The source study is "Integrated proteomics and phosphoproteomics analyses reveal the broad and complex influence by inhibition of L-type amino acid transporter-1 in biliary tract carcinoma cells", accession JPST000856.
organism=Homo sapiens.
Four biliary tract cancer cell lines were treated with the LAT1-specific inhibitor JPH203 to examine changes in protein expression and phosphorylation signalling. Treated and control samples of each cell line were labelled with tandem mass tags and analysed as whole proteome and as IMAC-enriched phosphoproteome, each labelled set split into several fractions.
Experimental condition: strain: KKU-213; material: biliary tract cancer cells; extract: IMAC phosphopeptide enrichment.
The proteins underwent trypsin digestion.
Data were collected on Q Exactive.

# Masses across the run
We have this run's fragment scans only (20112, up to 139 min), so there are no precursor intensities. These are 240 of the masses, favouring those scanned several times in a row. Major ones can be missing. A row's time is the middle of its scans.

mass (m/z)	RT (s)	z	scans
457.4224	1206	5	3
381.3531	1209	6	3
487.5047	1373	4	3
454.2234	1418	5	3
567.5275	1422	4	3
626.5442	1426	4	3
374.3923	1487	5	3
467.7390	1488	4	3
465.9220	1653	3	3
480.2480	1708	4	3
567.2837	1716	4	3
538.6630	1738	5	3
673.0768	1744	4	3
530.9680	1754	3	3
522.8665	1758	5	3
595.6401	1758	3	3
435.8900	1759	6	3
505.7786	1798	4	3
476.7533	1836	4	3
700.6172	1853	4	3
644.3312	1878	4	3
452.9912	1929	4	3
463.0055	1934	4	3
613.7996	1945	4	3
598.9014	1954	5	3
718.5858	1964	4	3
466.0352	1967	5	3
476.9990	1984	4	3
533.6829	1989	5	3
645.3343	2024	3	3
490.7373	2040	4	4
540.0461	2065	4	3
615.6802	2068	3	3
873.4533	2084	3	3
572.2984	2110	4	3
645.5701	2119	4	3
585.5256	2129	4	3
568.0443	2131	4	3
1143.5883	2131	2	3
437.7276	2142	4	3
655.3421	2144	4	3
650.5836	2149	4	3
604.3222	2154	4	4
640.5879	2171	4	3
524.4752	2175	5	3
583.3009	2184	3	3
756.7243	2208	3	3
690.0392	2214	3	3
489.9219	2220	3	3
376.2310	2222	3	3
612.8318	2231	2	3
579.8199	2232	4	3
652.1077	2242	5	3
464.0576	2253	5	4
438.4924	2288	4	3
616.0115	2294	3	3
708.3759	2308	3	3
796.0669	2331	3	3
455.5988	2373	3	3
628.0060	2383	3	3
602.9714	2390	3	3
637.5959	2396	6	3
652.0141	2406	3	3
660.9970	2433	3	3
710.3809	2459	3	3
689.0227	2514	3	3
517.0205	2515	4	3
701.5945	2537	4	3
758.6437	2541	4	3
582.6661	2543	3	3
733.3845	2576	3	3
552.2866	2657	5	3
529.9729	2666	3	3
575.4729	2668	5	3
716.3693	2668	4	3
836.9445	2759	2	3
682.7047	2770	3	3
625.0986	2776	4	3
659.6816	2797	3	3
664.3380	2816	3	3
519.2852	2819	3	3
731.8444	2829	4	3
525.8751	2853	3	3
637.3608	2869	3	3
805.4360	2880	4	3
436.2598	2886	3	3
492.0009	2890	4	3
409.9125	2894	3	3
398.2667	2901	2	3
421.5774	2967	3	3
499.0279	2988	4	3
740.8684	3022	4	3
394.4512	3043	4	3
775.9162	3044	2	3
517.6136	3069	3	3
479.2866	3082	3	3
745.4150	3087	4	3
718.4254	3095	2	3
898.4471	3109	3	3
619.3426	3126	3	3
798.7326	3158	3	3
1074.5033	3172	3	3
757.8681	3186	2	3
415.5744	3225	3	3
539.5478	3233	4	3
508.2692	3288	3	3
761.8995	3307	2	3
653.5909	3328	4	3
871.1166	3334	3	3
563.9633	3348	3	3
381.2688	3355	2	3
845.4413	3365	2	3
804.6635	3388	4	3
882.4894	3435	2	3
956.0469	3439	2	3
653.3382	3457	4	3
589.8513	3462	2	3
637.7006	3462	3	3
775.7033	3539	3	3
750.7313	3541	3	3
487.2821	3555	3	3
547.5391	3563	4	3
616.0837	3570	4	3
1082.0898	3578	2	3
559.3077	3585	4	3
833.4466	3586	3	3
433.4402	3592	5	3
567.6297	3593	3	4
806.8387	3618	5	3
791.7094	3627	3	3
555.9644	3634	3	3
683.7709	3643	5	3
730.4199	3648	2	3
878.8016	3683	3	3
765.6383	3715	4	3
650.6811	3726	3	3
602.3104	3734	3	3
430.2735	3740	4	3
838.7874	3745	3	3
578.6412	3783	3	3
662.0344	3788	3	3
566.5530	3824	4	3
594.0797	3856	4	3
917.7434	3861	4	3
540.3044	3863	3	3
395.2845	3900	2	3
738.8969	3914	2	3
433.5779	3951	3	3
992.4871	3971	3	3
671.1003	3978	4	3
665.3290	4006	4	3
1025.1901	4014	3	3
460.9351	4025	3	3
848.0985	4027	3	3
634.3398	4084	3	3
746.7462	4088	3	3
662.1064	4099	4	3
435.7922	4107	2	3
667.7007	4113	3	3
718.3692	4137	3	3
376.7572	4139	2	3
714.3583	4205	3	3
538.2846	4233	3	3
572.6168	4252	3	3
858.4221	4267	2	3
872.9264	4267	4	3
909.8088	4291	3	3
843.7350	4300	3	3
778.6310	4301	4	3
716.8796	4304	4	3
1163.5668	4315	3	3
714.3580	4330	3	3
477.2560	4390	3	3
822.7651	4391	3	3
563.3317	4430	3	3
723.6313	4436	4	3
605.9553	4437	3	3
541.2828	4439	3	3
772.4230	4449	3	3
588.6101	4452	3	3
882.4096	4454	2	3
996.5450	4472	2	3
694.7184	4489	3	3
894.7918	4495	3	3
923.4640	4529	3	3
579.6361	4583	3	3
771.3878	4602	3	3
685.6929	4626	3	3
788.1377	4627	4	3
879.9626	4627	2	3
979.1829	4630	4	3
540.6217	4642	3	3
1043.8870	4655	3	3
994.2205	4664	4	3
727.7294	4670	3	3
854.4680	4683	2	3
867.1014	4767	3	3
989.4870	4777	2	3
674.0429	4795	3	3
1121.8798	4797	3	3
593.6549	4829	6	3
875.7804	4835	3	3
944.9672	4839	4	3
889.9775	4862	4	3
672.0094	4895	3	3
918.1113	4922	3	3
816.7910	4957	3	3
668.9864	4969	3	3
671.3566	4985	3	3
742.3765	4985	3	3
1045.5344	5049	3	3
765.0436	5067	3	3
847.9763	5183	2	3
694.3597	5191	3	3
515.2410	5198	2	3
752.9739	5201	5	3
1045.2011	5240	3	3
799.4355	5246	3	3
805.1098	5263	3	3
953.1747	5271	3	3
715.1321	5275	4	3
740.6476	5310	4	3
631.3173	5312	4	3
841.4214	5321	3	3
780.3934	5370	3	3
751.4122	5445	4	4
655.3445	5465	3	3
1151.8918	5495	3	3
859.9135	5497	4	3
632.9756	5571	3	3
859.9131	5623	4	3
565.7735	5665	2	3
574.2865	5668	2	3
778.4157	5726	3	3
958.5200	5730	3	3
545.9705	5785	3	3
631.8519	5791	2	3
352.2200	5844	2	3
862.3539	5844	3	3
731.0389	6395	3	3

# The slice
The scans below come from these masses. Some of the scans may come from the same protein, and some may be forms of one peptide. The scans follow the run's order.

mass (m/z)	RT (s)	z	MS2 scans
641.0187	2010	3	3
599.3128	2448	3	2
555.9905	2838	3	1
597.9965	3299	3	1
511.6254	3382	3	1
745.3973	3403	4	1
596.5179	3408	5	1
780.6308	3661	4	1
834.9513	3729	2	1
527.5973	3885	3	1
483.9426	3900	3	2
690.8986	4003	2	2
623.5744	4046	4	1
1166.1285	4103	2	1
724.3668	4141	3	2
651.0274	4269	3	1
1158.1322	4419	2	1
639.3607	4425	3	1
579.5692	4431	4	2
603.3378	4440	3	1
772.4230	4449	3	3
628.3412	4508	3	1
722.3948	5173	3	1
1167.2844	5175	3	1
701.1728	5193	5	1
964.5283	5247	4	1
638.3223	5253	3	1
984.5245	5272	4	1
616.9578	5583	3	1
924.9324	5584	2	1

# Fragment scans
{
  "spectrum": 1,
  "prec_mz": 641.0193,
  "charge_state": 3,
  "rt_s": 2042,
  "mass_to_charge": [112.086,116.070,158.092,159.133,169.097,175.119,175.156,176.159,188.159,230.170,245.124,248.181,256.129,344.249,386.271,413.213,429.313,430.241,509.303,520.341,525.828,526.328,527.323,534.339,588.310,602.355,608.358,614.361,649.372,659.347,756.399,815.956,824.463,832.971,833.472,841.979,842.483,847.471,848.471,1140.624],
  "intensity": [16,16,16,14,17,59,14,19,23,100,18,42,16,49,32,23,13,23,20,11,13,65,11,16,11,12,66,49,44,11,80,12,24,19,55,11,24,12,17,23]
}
Interpreted peaks: 175.119 -> y(1) | 430.241 -> y(4) | 588.310 -> y(6) | 659.347 -> y(7) | 756.399 -> y(8) | 649.372 -> y(11)++ | 386.271 -> b(1) | 158.092 -> y(1)-NH3 | 245.124 -> y(2)-NH3 | 413.213 -> y(4)-NH3 | 526.328 -> b(3)-H3PO4 | 534.339 -> b(6)-H3PO4++ | 429.313 -> a(2) | 608.358 -> precursor-H3PO4+++ | 169.097 -> PA internal | 256.129 -> PAS internal | 112.086 -> imm(R-NH3) | 230.170 -> intact tag
Sequence: [TMT6plex]-RAS[Phospho]PSK[TMT6plex]PASAPASR (confidence 0.95); else [TMT6plex]-RASPS[Phospho]K[TMT6plex]PASAPASR (confidence 0.05)
The fragments leave the site open.

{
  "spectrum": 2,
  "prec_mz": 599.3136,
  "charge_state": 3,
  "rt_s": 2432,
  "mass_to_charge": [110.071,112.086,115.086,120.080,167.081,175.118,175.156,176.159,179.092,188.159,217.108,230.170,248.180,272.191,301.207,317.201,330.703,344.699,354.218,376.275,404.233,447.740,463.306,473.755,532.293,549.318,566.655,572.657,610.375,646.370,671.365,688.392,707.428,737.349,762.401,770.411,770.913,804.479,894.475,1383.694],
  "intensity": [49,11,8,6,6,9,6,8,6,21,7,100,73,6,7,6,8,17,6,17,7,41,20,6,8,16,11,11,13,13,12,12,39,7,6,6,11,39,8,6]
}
Interpreted peaks: 376.275 -> y(1) | 463.306 -> y(2) | 610.375 -> y(3) | 707.428 -> y(4) | 354.218 -> y(4)++ | 804.479 -> y(5) | 317.201 -> b(1) | 404.233 -> b(2) | 532.293 -> b(3) | 688.392 -> b(4) | 344.699 -> b(4)++ | 671.365 -> b(4)-NH3 | 894.475 -> b(6)-H3PO4 | 447.740 -> b(6)-H3PO4++ | 566.655 -> precursor-H3PO4+++ | 110.071 -> imm(H) | 112.086 -> imm(R-NH3) | 120.080 -> imm(F) | 230.170 -> intact tag
Sequence: [TMT6plex]-SSQRHS[Phospho]PPFSK[TMT6plex] (confidence 0.99)

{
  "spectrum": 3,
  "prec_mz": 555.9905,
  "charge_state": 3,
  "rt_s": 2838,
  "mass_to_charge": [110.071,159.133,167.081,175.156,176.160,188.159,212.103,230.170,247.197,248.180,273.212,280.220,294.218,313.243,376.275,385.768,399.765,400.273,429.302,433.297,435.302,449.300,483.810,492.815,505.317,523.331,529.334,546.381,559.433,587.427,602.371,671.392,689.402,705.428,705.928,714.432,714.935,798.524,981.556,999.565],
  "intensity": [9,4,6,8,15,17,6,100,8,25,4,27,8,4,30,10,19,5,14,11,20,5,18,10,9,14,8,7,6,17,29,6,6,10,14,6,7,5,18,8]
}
Interpreted peaks: 376.275 -> y(1) | 505.317 -> y(2) | 602.371 -> y(3) | 587.427 -> b(1) | 294.218 -> b(1)++ | 798.524 -> b(3) | 399.765 -> b(3)++ | 449.300 -> b(4)++ | 671.392 -> y(4)-H3PO4 | 981.556 -> y(7)-H3PO4 | 483.810 -> b(5)-H3PO4++ | 559.433 -> a(1) | 523.331 -> precursor-H3PO4+++ | 230.170 -> intact tag
Sequence: [TMT6plex]-K[TMT6plex]PNVS[Phospho]PEK[TMT6plex] (confidence 0.99)

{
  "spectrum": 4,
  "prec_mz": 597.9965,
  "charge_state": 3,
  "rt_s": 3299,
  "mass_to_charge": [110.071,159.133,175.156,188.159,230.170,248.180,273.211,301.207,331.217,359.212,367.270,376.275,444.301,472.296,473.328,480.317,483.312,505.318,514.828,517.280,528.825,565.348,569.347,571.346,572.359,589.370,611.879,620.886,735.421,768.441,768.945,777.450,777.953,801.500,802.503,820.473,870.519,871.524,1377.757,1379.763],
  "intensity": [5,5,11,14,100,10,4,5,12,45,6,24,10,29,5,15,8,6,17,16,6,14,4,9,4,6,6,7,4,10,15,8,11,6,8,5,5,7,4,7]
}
Interpreted peaks: 376.275 -> y(1) | 505.318 -> y(2) | 301.207 -> b(1) | 517.280 -> b(3) | 820.473 -> y(5)-H3PO4 | 589.370 -> y(6)-H3PO4++ | 273.211 -> a(1) | 565.348 -> precursor-H3PO4+++ | 230.170 -> intact tag
Sequence: [TMT6plex]-ATDK[TMT6plex]S[Phospho]FVEK[TMT6plex] (confidence 0.55); else [TMT6plex]-EIPATSRSSEEK[TMT6plex] (confidence 0.05)
Another sequence also explains some of the peaks.

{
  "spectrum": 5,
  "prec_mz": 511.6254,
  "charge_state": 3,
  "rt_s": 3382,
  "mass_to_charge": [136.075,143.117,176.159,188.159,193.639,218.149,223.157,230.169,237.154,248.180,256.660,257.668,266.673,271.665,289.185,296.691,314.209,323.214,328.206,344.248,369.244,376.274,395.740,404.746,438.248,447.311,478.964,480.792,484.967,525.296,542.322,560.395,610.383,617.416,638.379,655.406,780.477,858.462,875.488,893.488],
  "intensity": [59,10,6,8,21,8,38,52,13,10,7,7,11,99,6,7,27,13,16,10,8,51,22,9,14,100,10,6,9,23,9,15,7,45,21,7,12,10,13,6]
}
Interpreted peaks: 376.274 -> y(1) | 447.311 -> y(2) | 560.395 -> y(3) | 617.416 -> y(4) | 780.477 -> y(5) | 193.639 -> b(1)++ | 237.154 -> b(2)++ | 542.322 -> b(3)-H3PO4 | 271.665 -> b(3)-H3PO4++ | 655.406 -> b(4)-H3PO4 | 328.206 -> b(4)-H3PO4++ | 875.488 -> b(6)-H3PO4 | 438.248 -> b(6)-H3PO4++ | 478.964 -> precursor-H3PO4+++ | 136.075 -> imm(Y) | 230.169 -> intact tag
Sequence: [TMT6plex]-RSS[Phospho]LYGIAK[TMT6plex] (confidence 0.95); else [TMT6plex]-RS[Phospho]SLYGIAK[TMT6plex] (confidence 0.05)
The fragments leave the site open.

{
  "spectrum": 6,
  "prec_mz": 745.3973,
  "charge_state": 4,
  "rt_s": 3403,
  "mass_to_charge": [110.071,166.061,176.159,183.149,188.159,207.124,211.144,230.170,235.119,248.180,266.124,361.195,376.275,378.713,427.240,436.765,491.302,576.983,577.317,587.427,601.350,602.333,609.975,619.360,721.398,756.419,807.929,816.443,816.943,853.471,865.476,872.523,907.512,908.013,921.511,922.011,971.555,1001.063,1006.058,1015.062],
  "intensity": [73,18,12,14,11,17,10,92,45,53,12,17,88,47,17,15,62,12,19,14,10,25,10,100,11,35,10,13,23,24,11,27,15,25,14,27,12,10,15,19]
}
Interpreted peaks: 376.275 -> y(1) | 491.302 -> y(2) | 619.360 -> y(3) | 756.419 -> y(4) | 378.713 -> y(4)++ | 853.471 -> y(5) | 427.240 -> y(5)++ | 587.427 -> b(1) | 601.350 -> y(3)-H2O | 602.333 -> y(3)-NH3 | 872.523 -> b(4)-H3PO4 | 436.765 -> b(4)-H3PO4++ | 816.443 -> b(10)-H3PO4++ | 921.511 -> b(12)-H3PO4++ | 183.149 -> PL-CO internal | 207.124 -> PH-CO internal | 211.144 -> PL internal | 235.119 -> PH internal | 266.124 -> HQ internal | 110.071 -> imm(H) | 230.170 -> intact tag | 816.943 -> b(10)-H3PO4++ isotope | 922.011 -> b(12)-H3PO4++ isotope
Sequence: [TMT6plex]-K[TMT6plex]SES[Phospho]PFRETEPLVSPHQDK[TMT6plex] (confidence 0.85); else [TMT6plex]-K[TMT6plex]S[Phospho]ESPFRETEPLVSPHQDK[TMT6plex] (confidence 0.15)
The fragments leave the site open.

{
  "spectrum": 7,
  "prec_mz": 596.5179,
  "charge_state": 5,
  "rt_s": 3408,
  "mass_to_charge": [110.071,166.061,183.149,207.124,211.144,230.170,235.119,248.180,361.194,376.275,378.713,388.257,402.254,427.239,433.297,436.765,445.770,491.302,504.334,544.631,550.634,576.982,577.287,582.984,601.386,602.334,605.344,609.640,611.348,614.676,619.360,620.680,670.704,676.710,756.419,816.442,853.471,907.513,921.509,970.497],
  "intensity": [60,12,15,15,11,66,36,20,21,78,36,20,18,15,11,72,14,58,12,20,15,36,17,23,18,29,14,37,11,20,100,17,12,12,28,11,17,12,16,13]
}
The same neutral mass as scan 6, in a different charge state and at about the same time. Shared peaks include scan 6's y(1), y(2), y(3), y(4), y(4)++, y(5) and y(5)++.
Interpreted peaks: 376.275 -> y(1) | 491.302 -> y(2) | 619.360 -> y(3) | 756.419 -> y(4) | 378.713 -> y(4)++ | 853.471 -> y(5) | 427.239 -> y(5)++ | 402.254 -> b(3)++ | 970.497 -> b(4) | 577.287 -> b(10)+++ | 609.640 -> b(11)+++ | 602.334 -> y(3)-NH3 | 436.765 -> b(4)-H3PO4++ | 816.442 -> b(10)-H3PO4++ | 921.509 -> b(12)-H3PO4++ | 183.149 -> PL-CO internal | 207.124 -> PH-CO internal | 211.144 -> PL internal | 235.119 -> PH internal | 110.071 -> imm(H) | 230.170 -> intact tag
Sequence: [TMT6plex]-K[TMT6plex]SES[Phospho]PFRETEPLVSPHQDK[TMT6plex] (confidence 0.85); else [TMT6plex]-K[TMT6plex]SESPFRET[Phospho]EPLVSPHQDK[TMT6plex] (confidence 0.10)
The fragments leave the site open.

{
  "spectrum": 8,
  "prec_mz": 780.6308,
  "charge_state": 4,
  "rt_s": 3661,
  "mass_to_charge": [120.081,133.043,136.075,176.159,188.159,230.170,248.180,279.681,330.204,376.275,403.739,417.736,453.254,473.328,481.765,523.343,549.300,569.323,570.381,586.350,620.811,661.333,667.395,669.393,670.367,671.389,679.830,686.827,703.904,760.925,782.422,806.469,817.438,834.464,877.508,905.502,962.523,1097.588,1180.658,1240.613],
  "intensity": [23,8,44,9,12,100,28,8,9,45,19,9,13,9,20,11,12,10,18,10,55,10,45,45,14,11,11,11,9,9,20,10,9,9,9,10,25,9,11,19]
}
Interpreted peaks: 376.275 -> y(1) | 523.343 -> y(2) | 667.395 -> y(4) | 782.422 -> y(5) | 669.393 -> y(8)++ | 586.350 -> b(3) | 834.464 -> b(5) | 417.736 -> b(5)++ | 905.502 -> b(6) | 453.254 -> b(6)++ | 962.523 -> b(7) | 481.765 -> b(7)++ | 1240.613 -> b(9) | 620.811 -> b(9)++ | 703.904 -> y(9)-H3PO4++ | 760.925 -> y(10)-H3PO4++ | 569.323 -> b(3)-NH3 | 670.367 -> b(4)-NH3 | 817.438 -> b(5)-NH3 | 806.469 -> a(5) | 877.508 -> a(6) | 671.389 -> PTK[TMT6plex]N[Deamidated] internal | 120.081 -> imm(F) | 133.043 -> imm(C(cam)) | 136.075 -> imm(Y) | 230.170 -> intact tag
Sequence: [TMT6plex]-RAETFAGYDC[Carbamidomethyl]TNS[Phospho]PTK[TMT6plex]N[Deamidated]GSFK[TMT6plex] (confidence 0.90)

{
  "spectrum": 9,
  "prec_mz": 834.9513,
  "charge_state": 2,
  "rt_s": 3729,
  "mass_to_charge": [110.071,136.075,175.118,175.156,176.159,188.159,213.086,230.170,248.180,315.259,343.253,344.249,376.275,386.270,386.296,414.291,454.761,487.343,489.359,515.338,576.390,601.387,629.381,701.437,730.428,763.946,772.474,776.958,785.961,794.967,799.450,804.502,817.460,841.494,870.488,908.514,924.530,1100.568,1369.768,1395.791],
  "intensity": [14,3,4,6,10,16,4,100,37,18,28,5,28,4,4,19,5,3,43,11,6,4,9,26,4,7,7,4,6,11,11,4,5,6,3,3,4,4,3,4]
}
Interpreted peaks: 376.275 -> y(1) | 489.359 -> y(2) | 701.437 -> y(4) | 772.474 -> y(5) | 343.253 -> b(1) | 414.291 -> b(2) | 515.338 -> b(3) | 629.381 -> b(4) | 730.428 -> b(5) | 841.494 -> y(6)-H3PO4 | 799.450 -> b(6)-H3PO4 | 870.488 -> b(7)-H3PO4 | 315.259 -> a(1) | 386.296 -> a(2) | 487.343 -> a(3) | 601.387 -> a(4) | 785.961 -> precursor-H3PO4++ | 213.086 -> PD internal | 230.170 -> intact tag
Sequence: [TMT6plex]-LATNTS[Phospho]APDLK[TMT6plex] (confidence 0.99)

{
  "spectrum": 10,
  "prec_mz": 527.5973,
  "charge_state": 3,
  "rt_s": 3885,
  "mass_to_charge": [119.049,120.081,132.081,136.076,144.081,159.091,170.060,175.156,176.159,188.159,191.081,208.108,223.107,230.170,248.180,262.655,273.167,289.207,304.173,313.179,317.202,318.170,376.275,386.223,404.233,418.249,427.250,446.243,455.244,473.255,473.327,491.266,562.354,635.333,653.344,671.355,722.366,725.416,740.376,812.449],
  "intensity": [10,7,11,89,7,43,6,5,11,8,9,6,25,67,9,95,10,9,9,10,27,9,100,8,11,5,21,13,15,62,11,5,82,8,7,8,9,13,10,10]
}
Interpreted peaks: 376.275 -> y(1) | 562.354 -> y(2) | 725.416 -> y(3) | 812.449 -> y(4) | 317.202 -> b(1) | 404.233 -> b(2) | 273.167 -> y(2)-NH3++ | 386.223 -> b(2)-H2O | 473.255 -> b(3)-H3PO4 | 671.355 -> b(5)-H3PO4 | 289.207 -> a(1) | 136.076 -> imm(Y) | 159.091 -> imm(W) | 230.170 -> intact tag
Sequence: [TMT6plex]-SSS[Phospho]PTSYWK[TMT6plex] (confidence 0.60); else [TMT6plex]-SSSPT[Phospho]SYWK[TMT6plex] (confidence 0.30)
The fragments leave the site open.

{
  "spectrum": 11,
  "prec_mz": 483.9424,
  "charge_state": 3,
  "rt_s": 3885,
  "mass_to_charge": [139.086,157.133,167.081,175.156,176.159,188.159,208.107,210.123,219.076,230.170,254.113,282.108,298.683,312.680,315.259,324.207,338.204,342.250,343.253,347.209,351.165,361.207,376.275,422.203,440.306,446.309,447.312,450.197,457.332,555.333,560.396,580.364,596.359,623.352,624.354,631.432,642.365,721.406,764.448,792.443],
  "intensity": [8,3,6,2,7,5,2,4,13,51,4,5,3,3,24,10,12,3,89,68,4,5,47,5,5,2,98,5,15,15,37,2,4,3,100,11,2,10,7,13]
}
Interpreted peaks: 376.275 -> y(1) | 447.312 -> y(2) | 560.396 -> y(3) | 631.432 -> y(4) | 343.253 -> b(1) | 440.306 -> b(2) | 555.333 -> b(3) | 624.354 -> b(4)-H3PO4 | 721.406 -> b(5)-H3PO4 | 792.443 -> b(6)-H3PO4 | 315.259 -> a(1) | 230.170 -> intact tag
Sequence: [TMT6plex]-LPDS[Phospho]PALAK[TMT6plex] (confidence 0.99)

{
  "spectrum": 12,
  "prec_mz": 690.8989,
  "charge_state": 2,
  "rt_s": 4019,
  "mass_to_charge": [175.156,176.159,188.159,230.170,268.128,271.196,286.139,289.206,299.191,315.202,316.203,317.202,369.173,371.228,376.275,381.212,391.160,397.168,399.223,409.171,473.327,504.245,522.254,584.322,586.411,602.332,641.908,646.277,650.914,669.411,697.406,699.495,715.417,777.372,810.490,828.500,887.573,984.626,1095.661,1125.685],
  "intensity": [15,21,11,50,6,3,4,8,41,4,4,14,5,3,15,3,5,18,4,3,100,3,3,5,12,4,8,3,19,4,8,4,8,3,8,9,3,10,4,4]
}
Interpreted peaks: 376.275 -> y(1) | 473.327 -> y(2) | 586.411 -> y(3) | 699.495 -> y(4) | 887.573 -> y(6) | 984.626 -> y(7) | 397.168 -> b(1) | 584.322 -> b(4)-H3PO4 | 697.406 -> b(5)-H3PO4 | 777.372 -> b(5)-H2O | 810.490 -> b(6)-H3PO4 | 369.173 -> a(1) | 641.908 -> precursor-H3PO4++ | 268.128 -> PST-H2O internal | 286.139 -> PST internal | 399.223 -> PSTL internal | 230.170 -> intact tag
Sequence: [TMT6plex]-S[Phospho]PSTLLPK[TMT6plex] (confidence 0.99)

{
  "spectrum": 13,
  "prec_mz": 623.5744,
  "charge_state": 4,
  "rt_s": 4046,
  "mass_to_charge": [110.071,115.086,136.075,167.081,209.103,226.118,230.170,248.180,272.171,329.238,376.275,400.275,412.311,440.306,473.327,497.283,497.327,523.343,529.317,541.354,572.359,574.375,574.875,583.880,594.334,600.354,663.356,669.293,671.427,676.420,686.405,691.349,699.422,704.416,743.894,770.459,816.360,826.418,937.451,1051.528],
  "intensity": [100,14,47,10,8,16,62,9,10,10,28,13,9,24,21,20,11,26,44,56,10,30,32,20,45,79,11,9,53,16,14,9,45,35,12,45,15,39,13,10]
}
Interpreted peaks: 376.275 -> y(1) | 574.375 -> y(3) | 671.427 -> y(4) | 329.238 -> b(1) | 400.275 -> b(2) | 529.317 -> b(3) | 600.354 -> b(4) | 699.422 -> b(5) | 770.459 -> b(6) | 743.894 -> y(11)-H3PO4++ | 937.451 -> y(14)-H2O++ | 572.359 -> a(4) | 209.103 -> AH internal | 110.071 -> imm(H) | 230.170 -> intact tag
Sequence: [TMT6plex]-VAEAVAHFEAQRDS[Phospho]PPTK[TMT6plex] (confidence 0.98)

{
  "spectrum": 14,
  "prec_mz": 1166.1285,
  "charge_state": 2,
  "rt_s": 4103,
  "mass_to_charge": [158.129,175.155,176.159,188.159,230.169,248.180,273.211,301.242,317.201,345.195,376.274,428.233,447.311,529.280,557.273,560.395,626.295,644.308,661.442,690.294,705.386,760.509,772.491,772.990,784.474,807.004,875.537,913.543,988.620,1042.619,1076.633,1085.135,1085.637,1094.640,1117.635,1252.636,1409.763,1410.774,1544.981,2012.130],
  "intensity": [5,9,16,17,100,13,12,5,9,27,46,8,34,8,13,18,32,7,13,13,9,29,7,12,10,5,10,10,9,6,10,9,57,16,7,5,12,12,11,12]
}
Interpreted peaks: 376.274 -> y(1) | 447.311 -> y(2) | 560.395 -> y(3) | 661.442 -> y(4) | 760.509 -> y(5) | 875.537 -> y(6) | 988.620 -> y(7) | 772.491 -> y(10)++ | 345.195 -> b(1) | 807.004 -> y(11)-H3PO4++ | 428.233 -> b(2)-CH4SO | 557.273 -> b(3)-CH4SO | 690.294 -> b(4)-H3PO4 | 317.201 -> a(1) | 784.474 -> PTK[TMT6plex]LD internal | 230.169 -> intact tag | 772.990 -> y(10)++ isotope
Sequence: [TMT6plex]-DM[Oxidation]ES[Phospho]PTK[TMT6plex]LDVTLAK[TMT6plex] (confidence 0.99)

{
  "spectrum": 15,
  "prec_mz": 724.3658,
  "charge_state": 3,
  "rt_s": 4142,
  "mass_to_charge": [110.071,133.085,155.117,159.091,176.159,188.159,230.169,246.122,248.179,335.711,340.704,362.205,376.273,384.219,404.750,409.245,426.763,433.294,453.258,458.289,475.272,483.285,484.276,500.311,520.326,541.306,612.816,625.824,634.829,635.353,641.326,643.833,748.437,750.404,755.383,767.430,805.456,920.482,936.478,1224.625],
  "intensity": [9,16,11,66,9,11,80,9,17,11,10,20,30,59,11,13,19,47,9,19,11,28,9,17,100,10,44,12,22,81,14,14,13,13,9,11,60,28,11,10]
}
Interpreted peaks: 376.273 -> y(1) | 433.294 -> y(2) | 520.326 -> y(3) | 635.353 -> y(4) | 748.437 -> y(5) | 805.456 -> y(6) | 920.482 -> y(7) | 500.311 -> b(2) | 483.285 -> b(2)-NH3 | 340.704 -> b(4)-H3PO4++ | 767.430 -> b(5)-H3PO4 | 384.219 -> b(5)-H3PO4++ | 484.276 -> b(7)-H3PO4++ | 634.829 -> b(9)-H3PO4++ | 159.091 -> imm(W) | 230.169 -> intact tag
Sequence: [TMT6plex]-NRPT[Phospho]SISWDGLDSGK[TMT6plex] (confidence 0.65); else [TMT6plex]-NRPTS[Phospho]ISWDGLDSGK[TMT6plex] (confidence 0.30)
The fragments leave the site open.

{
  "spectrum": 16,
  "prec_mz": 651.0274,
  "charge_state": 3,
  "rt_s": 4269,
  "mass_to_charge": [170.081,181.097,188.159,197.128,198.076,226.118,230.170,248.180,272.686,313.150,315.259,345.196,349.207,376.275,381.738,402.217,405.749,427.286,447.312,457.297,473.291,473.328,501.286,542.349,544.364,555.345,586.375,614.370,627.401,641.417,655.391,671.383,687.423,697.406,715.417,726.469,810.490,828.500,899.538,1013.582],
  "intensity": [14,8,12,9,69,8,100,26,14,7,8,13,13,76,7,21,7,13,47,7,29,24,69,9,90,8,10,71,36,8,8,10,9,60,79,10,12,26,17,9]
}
Interpreted peaks: 376.275 -> y(1) | 447.312 -> y(2) | 544.364 -> y(3) | 272.686 -> y(3)++ | 345.196 -> b(1) | 402.217 -> b(2) | 501.286 -> b(3) | 614.370 -> b(4) | 715.417 -> b(5) | 828.500 -> b(6) | 899.538 -> b(7) | 1013.582 -> b(8) | 627.401 -> y(4)-H3PO4 | 726.469 -> y(5)-H3PO4 | 697.406 -> b(5)-H2O | 810.490 -> b(6)-H2O | 473.291 -> a(3) | 586.375 -> a(4) | 687.423 -> a(5) | 230.170 -> intact tag
Sequence: [TMT6plex]-DGVLTLANNVT[Phospho]PAK[TMT6plex] (confidence 0.99)

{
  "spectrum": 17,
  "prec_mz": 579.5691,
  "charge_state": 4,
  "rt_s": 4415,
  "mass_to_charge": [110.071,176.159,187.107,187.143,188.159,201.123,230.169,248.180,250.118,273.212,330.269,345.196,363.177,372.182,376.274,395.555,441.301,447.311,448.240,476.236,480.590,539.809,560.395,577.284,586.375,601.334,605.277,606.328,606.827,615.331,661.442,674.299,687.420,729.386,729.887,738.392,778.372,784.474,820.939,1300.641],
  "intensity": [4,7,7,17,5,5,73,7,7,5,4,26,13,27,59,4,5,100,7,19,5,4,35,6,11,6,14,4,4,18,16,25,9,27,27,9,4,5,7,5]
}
Relative to scan 14, this peptide measures about 16.00 Da lighter. Recurring here: that scan's b(1), y(1), y(2), y(3) and y(4).
Interpreted peaks: 376.274 -> y(1) | 447.311 -> y(2) | 560.395 -> y(3) | 661.442 -> y(4) | 345.196 -> b(1) | 476.236 -> b(2) | 605.277 -> b(3) | 778.372 -> b(9)++ | 674.299 -> b(4)-H3PO4 | 615.331 -> b(7)-H3PO4++ | 729.386 -> b(9)-H3PO4++ | 448.240 -> a(2) | 577.284 -> a(3) | 201.123 -> VT internal | 586.375 -> K[TMT6plex]LD internal | 687.420 -> TK[TMT6plex]LD internal | 784.474 -> PTK[TMT6plex]LD internal | 230.169 -> intact tag | 729.887 -> b(9)-H3PO4++ isotope
Sequence: [TMT6plex]-DMES[Phospho]PTK[TMT6plex]LDVTLAK[TMT6plex] (confidence 0.90); else [TMT6plex]-DMESPT[Phospho]K[TMT6plex]LDVTLAK[TMT6plex] (confidence 0.05)
The fragments leave the site open.

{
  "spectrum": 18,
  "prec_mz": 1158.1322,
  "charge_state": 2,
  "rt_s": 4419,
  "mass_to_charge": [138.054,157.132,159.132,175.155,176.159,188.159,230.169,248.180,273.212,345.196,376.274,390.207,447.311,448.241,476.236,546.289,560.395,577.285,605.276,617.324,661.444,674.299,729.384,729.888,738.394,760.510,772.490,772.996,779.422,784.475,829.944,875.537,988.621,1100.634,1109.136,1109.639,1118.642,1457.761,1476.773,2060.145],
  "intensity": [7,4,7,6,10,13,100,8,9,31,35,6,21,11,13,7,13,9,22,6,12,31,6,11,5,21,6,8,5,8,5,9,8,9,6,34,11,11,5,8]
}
Same neutral mass as scan 17, at another charge and at about the same time. Shared peaks include scan 17's b(1), b(2), b(3), y(1), y(2), y(3) and y(4).
Interpreted peaks: 376.274 -> y(1) | 447.311 -> y(2) | 560.395 -> y(3) | 661.444 -> y(4) | 760.510 -> y(5) | 875.537 -> y(6) | 988.621 -> y(7) | 772.490 -> y(10)++ | 345.196 -> b(1) | 476.236 -> b(2) | 605.276 -> b(3) | 674.299 -> b(4)-H3PO4 | 1457.761 -> b(9)-H3PO4 | 729.384 -> b(9)-H3PO4++ | 448.241 -> a(2) | 577.285 -> a(3) | 1109.136 -> precursor-H3PO4++ | 784.475 -> PTK[TMT6plex]LD internal | 230.169 -> intact tag | 772.996 -> y(10)++ isotope
Sequence: [TMT6plex]-DMES[Phospho]PTK[TMT6plex]LDVTLAK[TMT6plex] (confidence 0.98)

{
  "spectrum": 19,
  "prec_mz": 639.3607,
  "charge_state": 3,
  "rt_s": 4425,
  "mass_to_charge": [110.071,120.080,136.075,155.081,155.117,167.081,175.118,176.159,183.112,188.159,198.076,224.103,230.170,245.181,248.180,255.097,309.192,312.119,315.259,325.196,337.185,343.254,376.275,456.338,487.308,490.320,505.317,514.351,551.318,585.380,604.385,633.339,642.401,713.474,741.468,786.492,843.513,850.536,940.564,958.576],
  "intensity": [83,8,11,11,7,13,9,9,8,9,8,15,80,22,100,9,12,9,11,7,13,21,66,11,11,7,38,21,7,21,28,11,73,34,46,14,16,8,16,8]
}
Interpreted peaks: 376.275 -> y(1) | 505.317 -> y(2) | 604.385 -> y(3) | 343.254 -> b(1) | 456.338 -> b(2) | 585.380 -> b(3) | 642.401 -> b(4) | 741.468 -> b(5) | 487.308 -> y(2)-H2O | 786.492 -> y(5)-H3PO4 | 843.513 -> y(6)-H3PO4 | 940.564 -> y(7)-H3PO4 | 551.318 -> b(9)-H3PO4++ | 315.259 -> a(1) | 713.474 -> a(5) | 155.081 -> PG internal | 110.071 -> imm(H) | 230.170 -> intact tag
Sequence: [TMT6plex]-LIEGVHPGS[Phospho]LVEK[TMT6plex] (confidence 0.99)

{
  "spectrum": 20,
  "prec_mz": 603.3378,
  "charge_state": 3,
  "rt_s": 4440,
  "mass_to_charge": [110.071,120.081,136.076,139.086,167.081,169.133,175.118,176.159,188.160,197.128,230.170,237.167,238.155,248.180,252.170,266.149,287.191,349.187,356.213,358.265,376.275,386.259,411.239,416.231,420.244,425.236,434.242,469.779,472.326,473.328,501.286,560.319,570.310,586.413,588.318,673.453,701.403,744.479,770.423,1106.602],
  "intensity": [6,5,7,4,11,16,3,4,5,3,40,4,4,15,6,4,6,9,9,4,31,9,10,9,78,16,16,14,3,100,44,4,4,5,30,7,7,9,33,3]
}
Interpreted peaks: 376.275 -> y(1) | 473.328 -> y(2) | 237.167 -> y(2)++ | 586.413 -> y(3) | 744.479 -> y(5) | 287.191 -> b(1) | 386.259 -> b(2) | 501.286 -> b(3) | 588.318 -> b(4) | 701.403 -> b(5) | 570.310 -> b(4)-H2O | 770.423 -> b(6)-H3PO4 | 358.265 -> a(2) | 560.319 -> a(4) | 169.133 -> PV-CO internal | 197.128 -> PV internal | 230.170 -> intact tag
Sequence: [TMT6plex]-GVDSLS[Phospho]PVASLPK[TMT6plex] (confidence 0.99)

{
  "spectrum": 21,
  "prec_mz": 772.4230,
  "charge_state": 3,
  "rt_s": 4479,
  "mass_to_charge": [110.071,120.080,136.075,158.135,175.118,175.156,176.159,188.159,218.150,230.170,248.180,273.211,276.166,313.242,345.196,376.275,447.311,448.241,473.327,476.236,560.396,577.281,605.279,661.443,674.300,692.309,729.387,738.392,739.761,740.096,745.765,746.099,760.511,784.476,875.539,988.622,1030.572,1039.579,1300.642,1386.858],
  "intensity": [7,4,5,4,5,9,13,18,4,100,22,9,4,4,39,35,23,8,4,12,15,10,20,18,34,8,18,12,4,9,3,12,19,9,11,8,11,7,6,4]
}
The same neutral mass as scan 17, at another charge. A modification may sit on another residue here, which would move the fragments between the two sites. Recurring here: that scan's b(1), b(2), b(3), y(1), y(2), y(3) and y(4).
Interpreted peaks: 376.275 -> y(1) | 447.311 -> y(2) | 560.396 -> y(3) | 661.443 -> y(4) | 760.511 -> y(5) | 875.539 -> y(6) | 988.622 -> y(7) | 345.196 -> b(1) | 476.236 -> b(2) | 605.279 -> b(3) | 692.309 -> b(4) | 674.300 -> b(4)-H2O | 729.387 -> b(9)-H3PO4++ | 448.241 -> a(2) | 577.281 -> a(3) | 739.761 -> precursor-H3PO4+++ | 230.170 -> intact tag | 740.096 -> precursor-H3PO4+++ isotope
Sequence: [TMT6plex]-DMESPT[Phospho]K[TMT6plex]LDVTLAK[TMT6plex] (confidence 0.70); else [TMT6plex]-DMES[Phospho]PTK[TMT6plex]LDVTLAK[TMT6plex] (confidence 0.30)
The fragments leave the site open.

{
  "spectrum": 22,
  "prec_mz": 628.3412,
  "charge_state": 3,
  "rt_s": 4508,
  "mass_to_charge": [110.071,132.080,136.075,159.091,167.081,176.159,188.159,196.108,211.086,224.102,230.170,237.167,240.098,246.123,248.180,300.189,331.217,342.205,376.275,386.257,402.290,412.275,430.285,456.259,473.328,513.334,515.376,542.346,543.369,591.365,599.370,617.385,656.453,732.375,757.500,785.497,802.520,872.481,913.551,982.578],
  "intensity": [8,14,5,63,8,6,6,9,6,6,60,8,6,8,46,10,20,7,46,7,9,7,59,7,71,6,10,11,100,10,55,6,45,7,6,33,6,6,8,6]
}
Interpreted peaks: 376.275 -> y(1) | 473.328 -> y(2) | 237.167 -> y(2)++ | 331.217 -> b(1) | 430.285 -> b(2) | 543.369 -> b(3) | 656.453 -> b(4) | 785.497 -> b(5) | 913.551 -> b(6) | 542.346 -> y(3)-H3PO4 | 599.370 -> y(4)-H3PO4 | 300.189 -> y(4)-H3PO4++ | 872.481 -> y(6)-H3PO4 | 412.275 -> b(2)-H2O | 982.578 -> b(7)-H2O | 402.290 -> a(2) | 515.376 -> a(3) | 757.500 -> a(5) | 159.091 -> imm(W) | 230.170 -> intact tag
Sequence: [TMT6plex]-TVIIEQSWGS[Phospho]PK[TMT6plex] (confidence 0.98)

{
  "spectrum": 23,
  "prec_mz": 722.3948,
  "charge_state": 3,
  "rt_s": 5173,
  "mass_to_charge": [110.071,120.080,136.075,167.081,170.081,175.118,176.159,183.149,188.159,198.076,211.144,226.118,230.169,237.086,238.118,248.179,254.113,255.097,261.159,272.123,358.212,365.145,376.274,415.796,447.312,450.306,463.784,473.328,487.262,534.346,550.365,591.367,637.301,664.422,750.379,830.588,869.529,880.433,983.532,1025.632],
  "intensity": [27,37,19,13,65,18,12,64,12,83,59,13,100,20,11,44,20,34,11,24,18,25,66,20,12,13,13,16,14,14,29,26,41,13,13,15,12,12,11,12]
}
Interpreted peaks: no ion series assigned
Sequence: no reliable match

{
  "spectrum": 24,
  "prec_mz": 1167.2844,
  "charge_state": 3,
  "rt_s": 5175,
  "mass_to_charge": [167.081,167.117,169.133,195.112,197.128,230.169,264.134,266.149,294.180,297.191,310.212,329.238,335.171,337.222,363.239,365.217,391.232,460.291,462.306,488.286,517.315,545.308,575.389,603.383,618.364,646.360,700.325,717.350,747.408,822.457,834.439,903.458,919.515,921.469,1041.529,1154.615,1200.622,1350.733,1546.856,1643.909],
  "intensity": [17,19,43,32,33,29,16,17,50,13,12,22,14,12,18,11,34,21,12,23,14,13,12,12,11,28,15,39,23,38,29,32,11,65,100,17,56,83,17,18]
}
Interpreted peaks: 717.350 -> y(6) | 1041.529 -> y(10) | 1154.615 -> y(11) | 1350.733 -> y(13) | 1546.856 -> y(15) | 1643.909 -> y(16) | 822.457 -> y(16)++ | 919.515 -> y(18)++ | 329.238 -> b(1) | 517.315 -> b(3) | 646.360 -> b(4) | 747.408 -> b(5) | 834.439 -> b(6) | 921.469 -> b(7) | 700.325 -> y(6)-NH3 | 903.458 -> b(7)-H2O | 1200.622 -> b(10)-H3PO4 | 618.364 -> a(4) | 167.117 -> PP-CO internal | 169.133 -> VP-CO internal | 195.112 -> PP internal | 197.128 -> VP internal | 266.149 -> PPA internal | 294.180 -> VPP internal | 310.212 -> PVL internal | 365.217 -> PPAV internal | 391.232 -> VPPP internal | 488.286 -> PPPPV internal | 603.383 -> PPVPVL internal | 230.169 -> intact tag
Sequence: [TMT6plex]-VSTETSSPLS[Phospho]PPAVPPPPVPVLPGAVPSQTER (confidence 0.85)

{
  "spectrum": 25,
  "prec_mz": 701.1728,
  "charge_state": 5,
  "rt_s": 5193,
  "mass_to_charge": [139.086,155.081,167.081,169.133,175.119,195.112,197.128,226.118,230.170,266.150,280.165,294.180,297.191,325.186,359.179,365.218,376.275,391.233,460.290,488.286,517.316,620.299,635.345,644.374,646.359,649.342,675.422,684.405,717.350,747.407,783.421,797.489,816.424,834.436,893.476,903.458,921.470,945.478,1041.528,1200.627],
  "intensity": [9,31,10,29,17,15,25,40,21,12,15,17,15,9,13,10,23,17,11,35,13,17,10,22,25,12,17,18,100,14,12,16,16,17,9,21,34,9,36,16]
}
Interpreted peaks: 175.119 -> y(1) | 620.299 -> y(5) | 717.350 -> y(6) | 359.179 -> y(6)++ | 816.424 -> y(7) | 1041.528 -> y(10) | 517.316 -> b(3) | 646.359 -> b(4) | 747.407 -> b(5) | 834.436 -> b(6) | 921.470 -> b(7) | 903.458 -> b(7)-H2O | 1200.627 -> b(10)-H3PO4 | 893.476 -> a(7) | 155.081 -> PG internal | 169.133 -> VP-CO internal | 195.112 -> PP internal | 197.128 -> VP internal | 226.118 -> PGA internal | 266.150 -> PPA internal | 294.180 -> VPP internal | 325.186 -> PGAV internal | 365.218 -> PPAV internal | 391.233 -> VPPP internal | 488.286 -> PPPPV internal | 230.170 -> intact tag
Sequence: [TMT6plex]-VSTETSSPLS[Phospho]PPAVPPPPVPVLPGAVPSQTER as its M+2 isotope (confidence 0.85)

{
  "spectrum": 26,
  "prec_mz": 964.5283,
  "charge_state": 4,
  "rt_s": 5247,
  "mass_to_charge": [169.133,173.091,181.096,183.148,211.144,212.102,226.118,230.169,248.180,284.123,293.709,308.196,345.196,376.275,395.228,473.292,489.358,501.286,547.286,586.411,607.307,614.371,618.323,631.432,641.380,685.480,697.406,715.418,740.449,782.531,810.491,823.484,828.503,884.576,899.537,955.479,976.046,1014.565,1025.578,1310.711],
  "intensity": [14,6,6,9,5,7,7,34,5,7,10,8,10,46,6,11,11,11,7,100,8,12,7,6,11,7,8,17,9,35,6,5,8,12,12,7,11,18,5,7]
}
Relative to scan 16, this peptide measures about 1904.02 Da heavier. The peaks in common include that scan's b(1), b(3), b(4), b(5), b(6), b(7) and y(1).
Interpreted peaks: 376.275 -> y(1) | 489.358 -> y(2) | 586.411 -> y(3) | 293.709 -> y(3)++ | 685.480 -> y(4) | 782.531 -> y(5) | 345.196 -> b(1) | 501.286 -> b(3) | 614.371 -> b(4) | 715.418 -> b(5) | 828.503 -> b(6) | 899.537 -> b(7) | 1014.565 -> b(8) | 697.406 -> b(5)-H2O | 810.491 -> b(6)-H2O | 1310.711 -> b(11)-H3PO4 | 976.046 -> b(15)-H3PO4++ | 1025.578 -> b(16)-H3PO4++ | 473.292 -> a(3) | 173.091 -> AT internal | 183.148 -> PL-CO internal | 211.144 -> PL internal | 308.196 -> PPL internal | 395.228 -> PPLS internal | 641.380 -> PAK[TMT6plex]D internal | 740.449 -> PAK[TMT6plex]DV internal | 230.169 -> intact tag
Sequence: [TMT6plex]-DGVLTLAN[Deamidated]NVT[Phospho]PAK[TMT6plex]DVPPLSETEATPVPIK[TMT6plex] (confidence 0.90)

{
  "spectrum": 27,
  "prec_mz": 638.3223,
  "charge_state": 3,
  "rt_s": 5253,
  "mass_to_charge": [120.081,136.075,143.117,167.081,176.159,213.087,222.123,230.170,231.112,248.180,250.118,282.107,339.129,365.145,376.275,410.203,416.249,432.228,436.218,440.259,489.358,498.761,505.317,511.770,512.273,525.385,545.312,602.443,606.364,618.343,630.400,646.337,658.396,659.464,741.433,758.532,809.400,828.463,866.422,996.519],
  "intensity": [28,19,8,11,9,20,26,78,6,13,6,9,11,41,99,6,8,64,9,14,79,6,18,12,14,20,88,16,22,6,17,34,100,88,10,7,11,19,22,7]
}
Interpreted peaks: 376.275 -> y(1) | 505.317 -> y(2) | 606.364 -> y(3) | 416.249 -> b(1) | 646.337 -> b(3) | 809.400 -> b(4) | 866.422 -> b(5) | 618.343 -> a(3) | 120.081 -> imm(F) | 136.075 -> imm(Y) | 230.170 -> intact tag
Sequence: [TMT6plex]-WTEYGLT[Phospho]FTEK[TMT6plex] (confidence 0.98)

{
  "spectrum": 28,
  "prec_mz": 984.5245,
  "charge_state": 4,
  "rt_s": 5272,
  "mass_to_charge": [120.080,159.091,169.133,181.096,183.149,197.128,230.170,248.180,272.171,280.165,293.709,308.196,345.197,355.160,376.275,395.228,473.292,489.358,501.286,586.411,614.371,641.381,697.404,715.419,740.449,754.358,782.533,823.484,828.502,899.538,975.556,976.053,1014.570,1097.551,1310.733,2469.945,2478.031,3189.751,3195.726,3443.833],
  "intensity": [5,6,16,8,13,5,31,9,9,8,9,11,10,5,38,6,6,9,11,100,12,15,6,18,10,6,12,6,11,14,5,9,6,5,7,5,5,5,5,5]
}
Compared with scan 26, the neutral mass is about 79.98 Da heavier. The peaks in common include that scan's b(6), b(7), b(8), y(1), y(2), y(3), y(3)++ and y(5).
Interpreted peaks: 376.275 -> y(1) | 489.358 -> y(2) | 586.411 -> y(3) | 293.709 -> y(3)++ | 782.533 -> y(5) | 345.197 -> b(1) | 501.286 -> b(3) | 614.371 -> b(4) | 715.419 -> b(5) | 828.502 -> b(6) | 899.538 -> b(7) | 1014.570 -> b(8) | 697.404 -> b(5)-H2O | 976.053 -> b(15)-H3PO4++ | 473.292 -> a(3) | 169.133 -> VP-CO internal | 197.128 -> VP internal | 308.196 -> PPL internal | 395.228 -> TPVP internal | 641.381 -> PAK[TMT6plex]D internal | 740.449 -> PAK[TMT6plex]DV internal | 230.170 -> intact tag
Sequence: [TMT6plex]-DGVLTLAN[Deamidated]NVT[Phospho]PAK[TMT6plex]DVPPLS[Phospho]ETEATPVPIK[TMT6plex] (confidence 0.55); else [TMT6plex]-DGVLTLANNVT[Phospho]PAK[TMT6plex]DVPPLSETEAT[Phospho]PVPIK[TMT6plex] as its M+1 isotope (confidence 0.20)

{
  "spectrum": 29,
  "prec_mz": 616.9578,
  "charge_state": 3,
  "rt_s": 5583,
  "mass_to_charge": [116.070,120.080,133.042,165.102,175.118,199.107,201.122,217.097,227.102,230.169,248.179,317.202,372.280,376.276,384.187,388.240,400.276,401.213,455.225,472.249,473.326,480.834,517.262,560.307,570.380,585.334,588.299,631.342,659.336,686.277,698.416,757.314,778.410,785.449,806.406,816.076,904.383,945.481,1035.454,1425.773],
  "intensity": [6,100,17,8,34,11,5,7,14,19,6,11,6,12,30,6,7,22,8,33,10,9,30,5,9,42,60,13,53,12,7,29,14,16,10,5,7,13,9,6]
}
Interpreted peaks: 175.118 -> y(1) | 401.213 -> y(3) | 472.249 -> y(4) | 585.334 -> y(5) | 698.416 -> y(6) | 785.449 -> y(7) | 945.481 -> y(8) | 317.202 -> b(1) | 686.277 -> b(4) | 757.314 -> b(5) | 904.383 -> b(6) | 384.187 -> y(3)-NH3 | 455.225 -> y(4)-NH3 | 517.262 -> b(3)-H3PO4 | 588.299 -> b(4)-H3PO4 | 659.336 -> b(5)-H3PO4 | 806.406 -> b(6)-H3PO4 | 199.107 -> PE-CO internal | 201.122 -> SL internal | 227.102 -> PE internal | 120.080 -> imm(F) | 133.042 -> imm(C(cam)) | 230.169 -> intact tag
Sequence: [TMT6plex]-SMS[Phospho]AAFC[Carbamidomethyl]SLLAPER (confidence 0.98)

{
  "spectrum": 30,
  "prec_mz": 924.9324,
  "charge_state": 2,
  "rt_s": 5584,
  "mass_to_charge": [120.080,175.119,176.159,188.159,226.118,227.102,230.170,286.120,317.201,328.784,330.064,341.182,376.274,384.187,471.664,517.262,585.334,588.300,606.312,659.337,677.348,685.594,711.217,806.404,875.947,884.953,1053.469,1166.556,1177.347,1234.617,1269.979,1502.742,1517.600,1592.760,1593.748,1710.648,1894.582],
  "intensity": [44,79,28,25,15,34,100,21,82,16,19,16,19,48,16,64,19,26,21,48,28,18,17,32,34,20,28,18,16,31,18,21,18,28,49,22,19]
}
The same neutral mass as scan 29, at another charge and at about the same time. The peaks in common include that scan's b(1), y(1) and y(5).
Interpreted peaks: 175.119 -> y(1) | 585.334 -> y(5) | 1234.617 -> y(11) | 317.201 -> b(1) | 384.187 -> y(3)-NH3 | 517.262 -> b(3)-H3PO4 | 588.300 -> b(4)-H3PO4 | 659.337 -> b(5)-H3PO4 | 806.404 -> b(6)-H3PO4 | 1053.469 -> b(8)-H3PO4 | 1166.556 -> b(9)-H3PO4 | 875.947 -> precursor-H3PO4++ | 227.102 -> PE internal | 120.080 -> imm(F) | 230.170 -> intact tag
Sequence: [TMT6plex]-SMS[Phospho]AAFC[Carbamidomethyl]SLLAPER (confidence 0.95)

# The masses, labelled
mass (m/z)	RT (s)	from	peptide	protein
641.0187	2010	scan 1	[TMT6plex]-RAS[Phospho]PSK[TMT6plex]PASAPASR (site uncertain)	MAP4
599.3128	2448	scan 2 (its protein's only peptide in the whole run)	[TMT6plex]-SSQRHS[Phospho]PPFSK[TMT6plex]	BLNK (rests on one peptide)
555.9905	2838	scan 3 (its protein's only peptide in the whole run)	[TMT6plex]-K[TMT6plex]PNVS[Phospho]PEK[TMT6plex]	SYTL2 (rests on one peptide)
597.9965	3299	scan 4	[TMT6plex]-ATDK[TMT6plex]S[Phospho]FVEK[TMT6plex] (uncertain)	MYH9 (or a close relative), if the peptide is right
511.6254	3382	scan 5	[TMT6plex]-RSS[Phospho]LYGIAK[TMT6plex] (site uncertain)	DENND4C
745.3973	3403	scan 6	[TMT6plex]-K[TMT6plex]SES[Phospho]PFRETEPLVSPHQDK[TMT6plex] (site uncertain)	SETD2
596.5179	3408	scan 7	[TMT6plex]-K[TMT6plex]SES[Phospho]PFRETEPLVSPHQDK[TMT6plex] (site uncertain)	SETD2
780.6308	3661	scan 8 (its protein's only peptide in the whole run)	[TMT6plex]-RAETFAGYDC[Carbamidomethyl]TNS[Phospho]PTK[TMT6plex]N[Deamidated]GSFK[TMT6plex]	ARHGEF18 (rests on one peptide)
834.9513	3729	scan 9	[TMT6plex]-LATNTS[Phospho]APDLK[TMT6plex]	MAP4
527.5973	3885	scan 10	[TMT6plex]-SSS[Phospho]PTSYWK[TMT6plex] (site uncertain)	MYO18A
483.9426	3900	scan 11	[TMT6plex]-LPDS[Phospho]PALAK[TMT6plex]	STIM1
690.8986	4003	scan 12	[TMT6plex]-S[Phospho]PSTLLPK[TMT6plex]	MAP4
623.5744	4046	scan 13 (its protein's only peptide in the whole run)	[TMT6plex]-VAEAVAHFEAQRDS[Phospho]PPTK[TMT6plex]	FBXO46 (rests on one peptide)
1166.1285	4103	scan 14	[TMT6plex]-DM[Oxidation]ES[Phospho]PTK[TMT6plex]LDVTLAK[TMT6plex]	MAP4
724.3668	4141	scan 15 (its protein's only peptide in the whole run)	[TMT6plex]-NRPT[Phospho]SISWDGLDSGK[TMT6plex] (site uncertain)	PEBP1 (rests on one peptide)
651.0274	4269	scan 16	[TMT6plex]-DGVLTLANNVT[Phospho]PAK[TMT6plex]	MAP4
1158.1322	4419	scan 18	[TMT6plex]-DMES[Phospho]PTK[TMT6plex]LDVTLAK[TMT6plex]	MAP4
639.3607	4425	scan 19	[TMT6plex]-LIEGVHPGS[Phospho]LVEK[TMT6plex]	STIM1
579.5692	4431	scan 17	[TMT6plex]-DMES[Phospho]PTK[TMT6plex]LDVTLAK[TMT6plex] (site uncertain)	MAP4
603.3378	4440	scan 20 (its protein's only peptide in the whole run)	[TMT6plex]-GVDSLS[Phospho]PVASLPK[TMT6plex]	ZMYM2 (rests on one peptide)
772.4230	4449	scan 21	[TMT6plex]-DMESPT[Phospho]K[TMT6plex]LDVTLAK[TMT6plex] (site uncertain)	MAP4
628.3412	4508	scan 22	[TMT6plex]-TVIIEQSWGS[Phospho]PK[TMT6plex]	HSPD1
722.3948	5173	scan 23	unknown	-
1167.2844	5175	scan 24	[TMT6plex]-VSTETSSPLS[Phospho]PPAVPPPPVPVLPGAVPSQTER	RIN1
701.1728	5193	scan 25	[TMT6plex]-VSTETSSPLS[Phospho]PPAVPPPPVPVLPGAVPSQTER as its M+2 isotope	RIN1
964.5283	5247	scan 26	[TMT6plex]-DGVLTLAN[Deamidated]NVT[Phospho]PAK[TMT6plex]DVPPLSETEATPVPIK[TMT6plex]	MAP4
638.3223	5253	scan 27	[TMT6plex]-WTEYGLT[Phospho]FTEK[TMT6plex]	VDAC1
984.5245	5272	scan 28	[TMT6plex]-DGVLTLAN[Deamidated]NVT[Phospho]PAK[TMT6plex]DVPPLS[Phospho]ETEATPVPIK[TMT6plex] (uncertain)	MAP4, if the peptide is right
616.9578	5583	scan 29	[TMT6plex]-SMS[Phospho]AAFC[Carbamidomethyl]SLLAPER	RIN1
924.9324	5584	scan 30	[TMT6plex]-SMS[Phospho]AAFC[Carbamidomethyl]SLLAPER	RIN1

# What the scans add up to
- Scans 1, 9, 12, 14, 16, 17, 18, 21 and 26: 6 peptides of Microtubule-associated protein 4 (MAP4, P27816). These scans cover residues 277-290, 561-590, 785-798, 825-832 and 923-933 of its 1152 residues. Scan 28 may belong here too.
- Scans 11 and 19: 2 peptides of Stromal interaction molecule 1 (STIM1, Q13586). These scans cover residues 559-580 of its 685 residues.
- Scans 24, 25, 29 and 30: 2 peptides of Ras and Rab interactor 1 (RIN1, Q13671). These scans cover residues 249-280 and 349-362 of its 783 residues.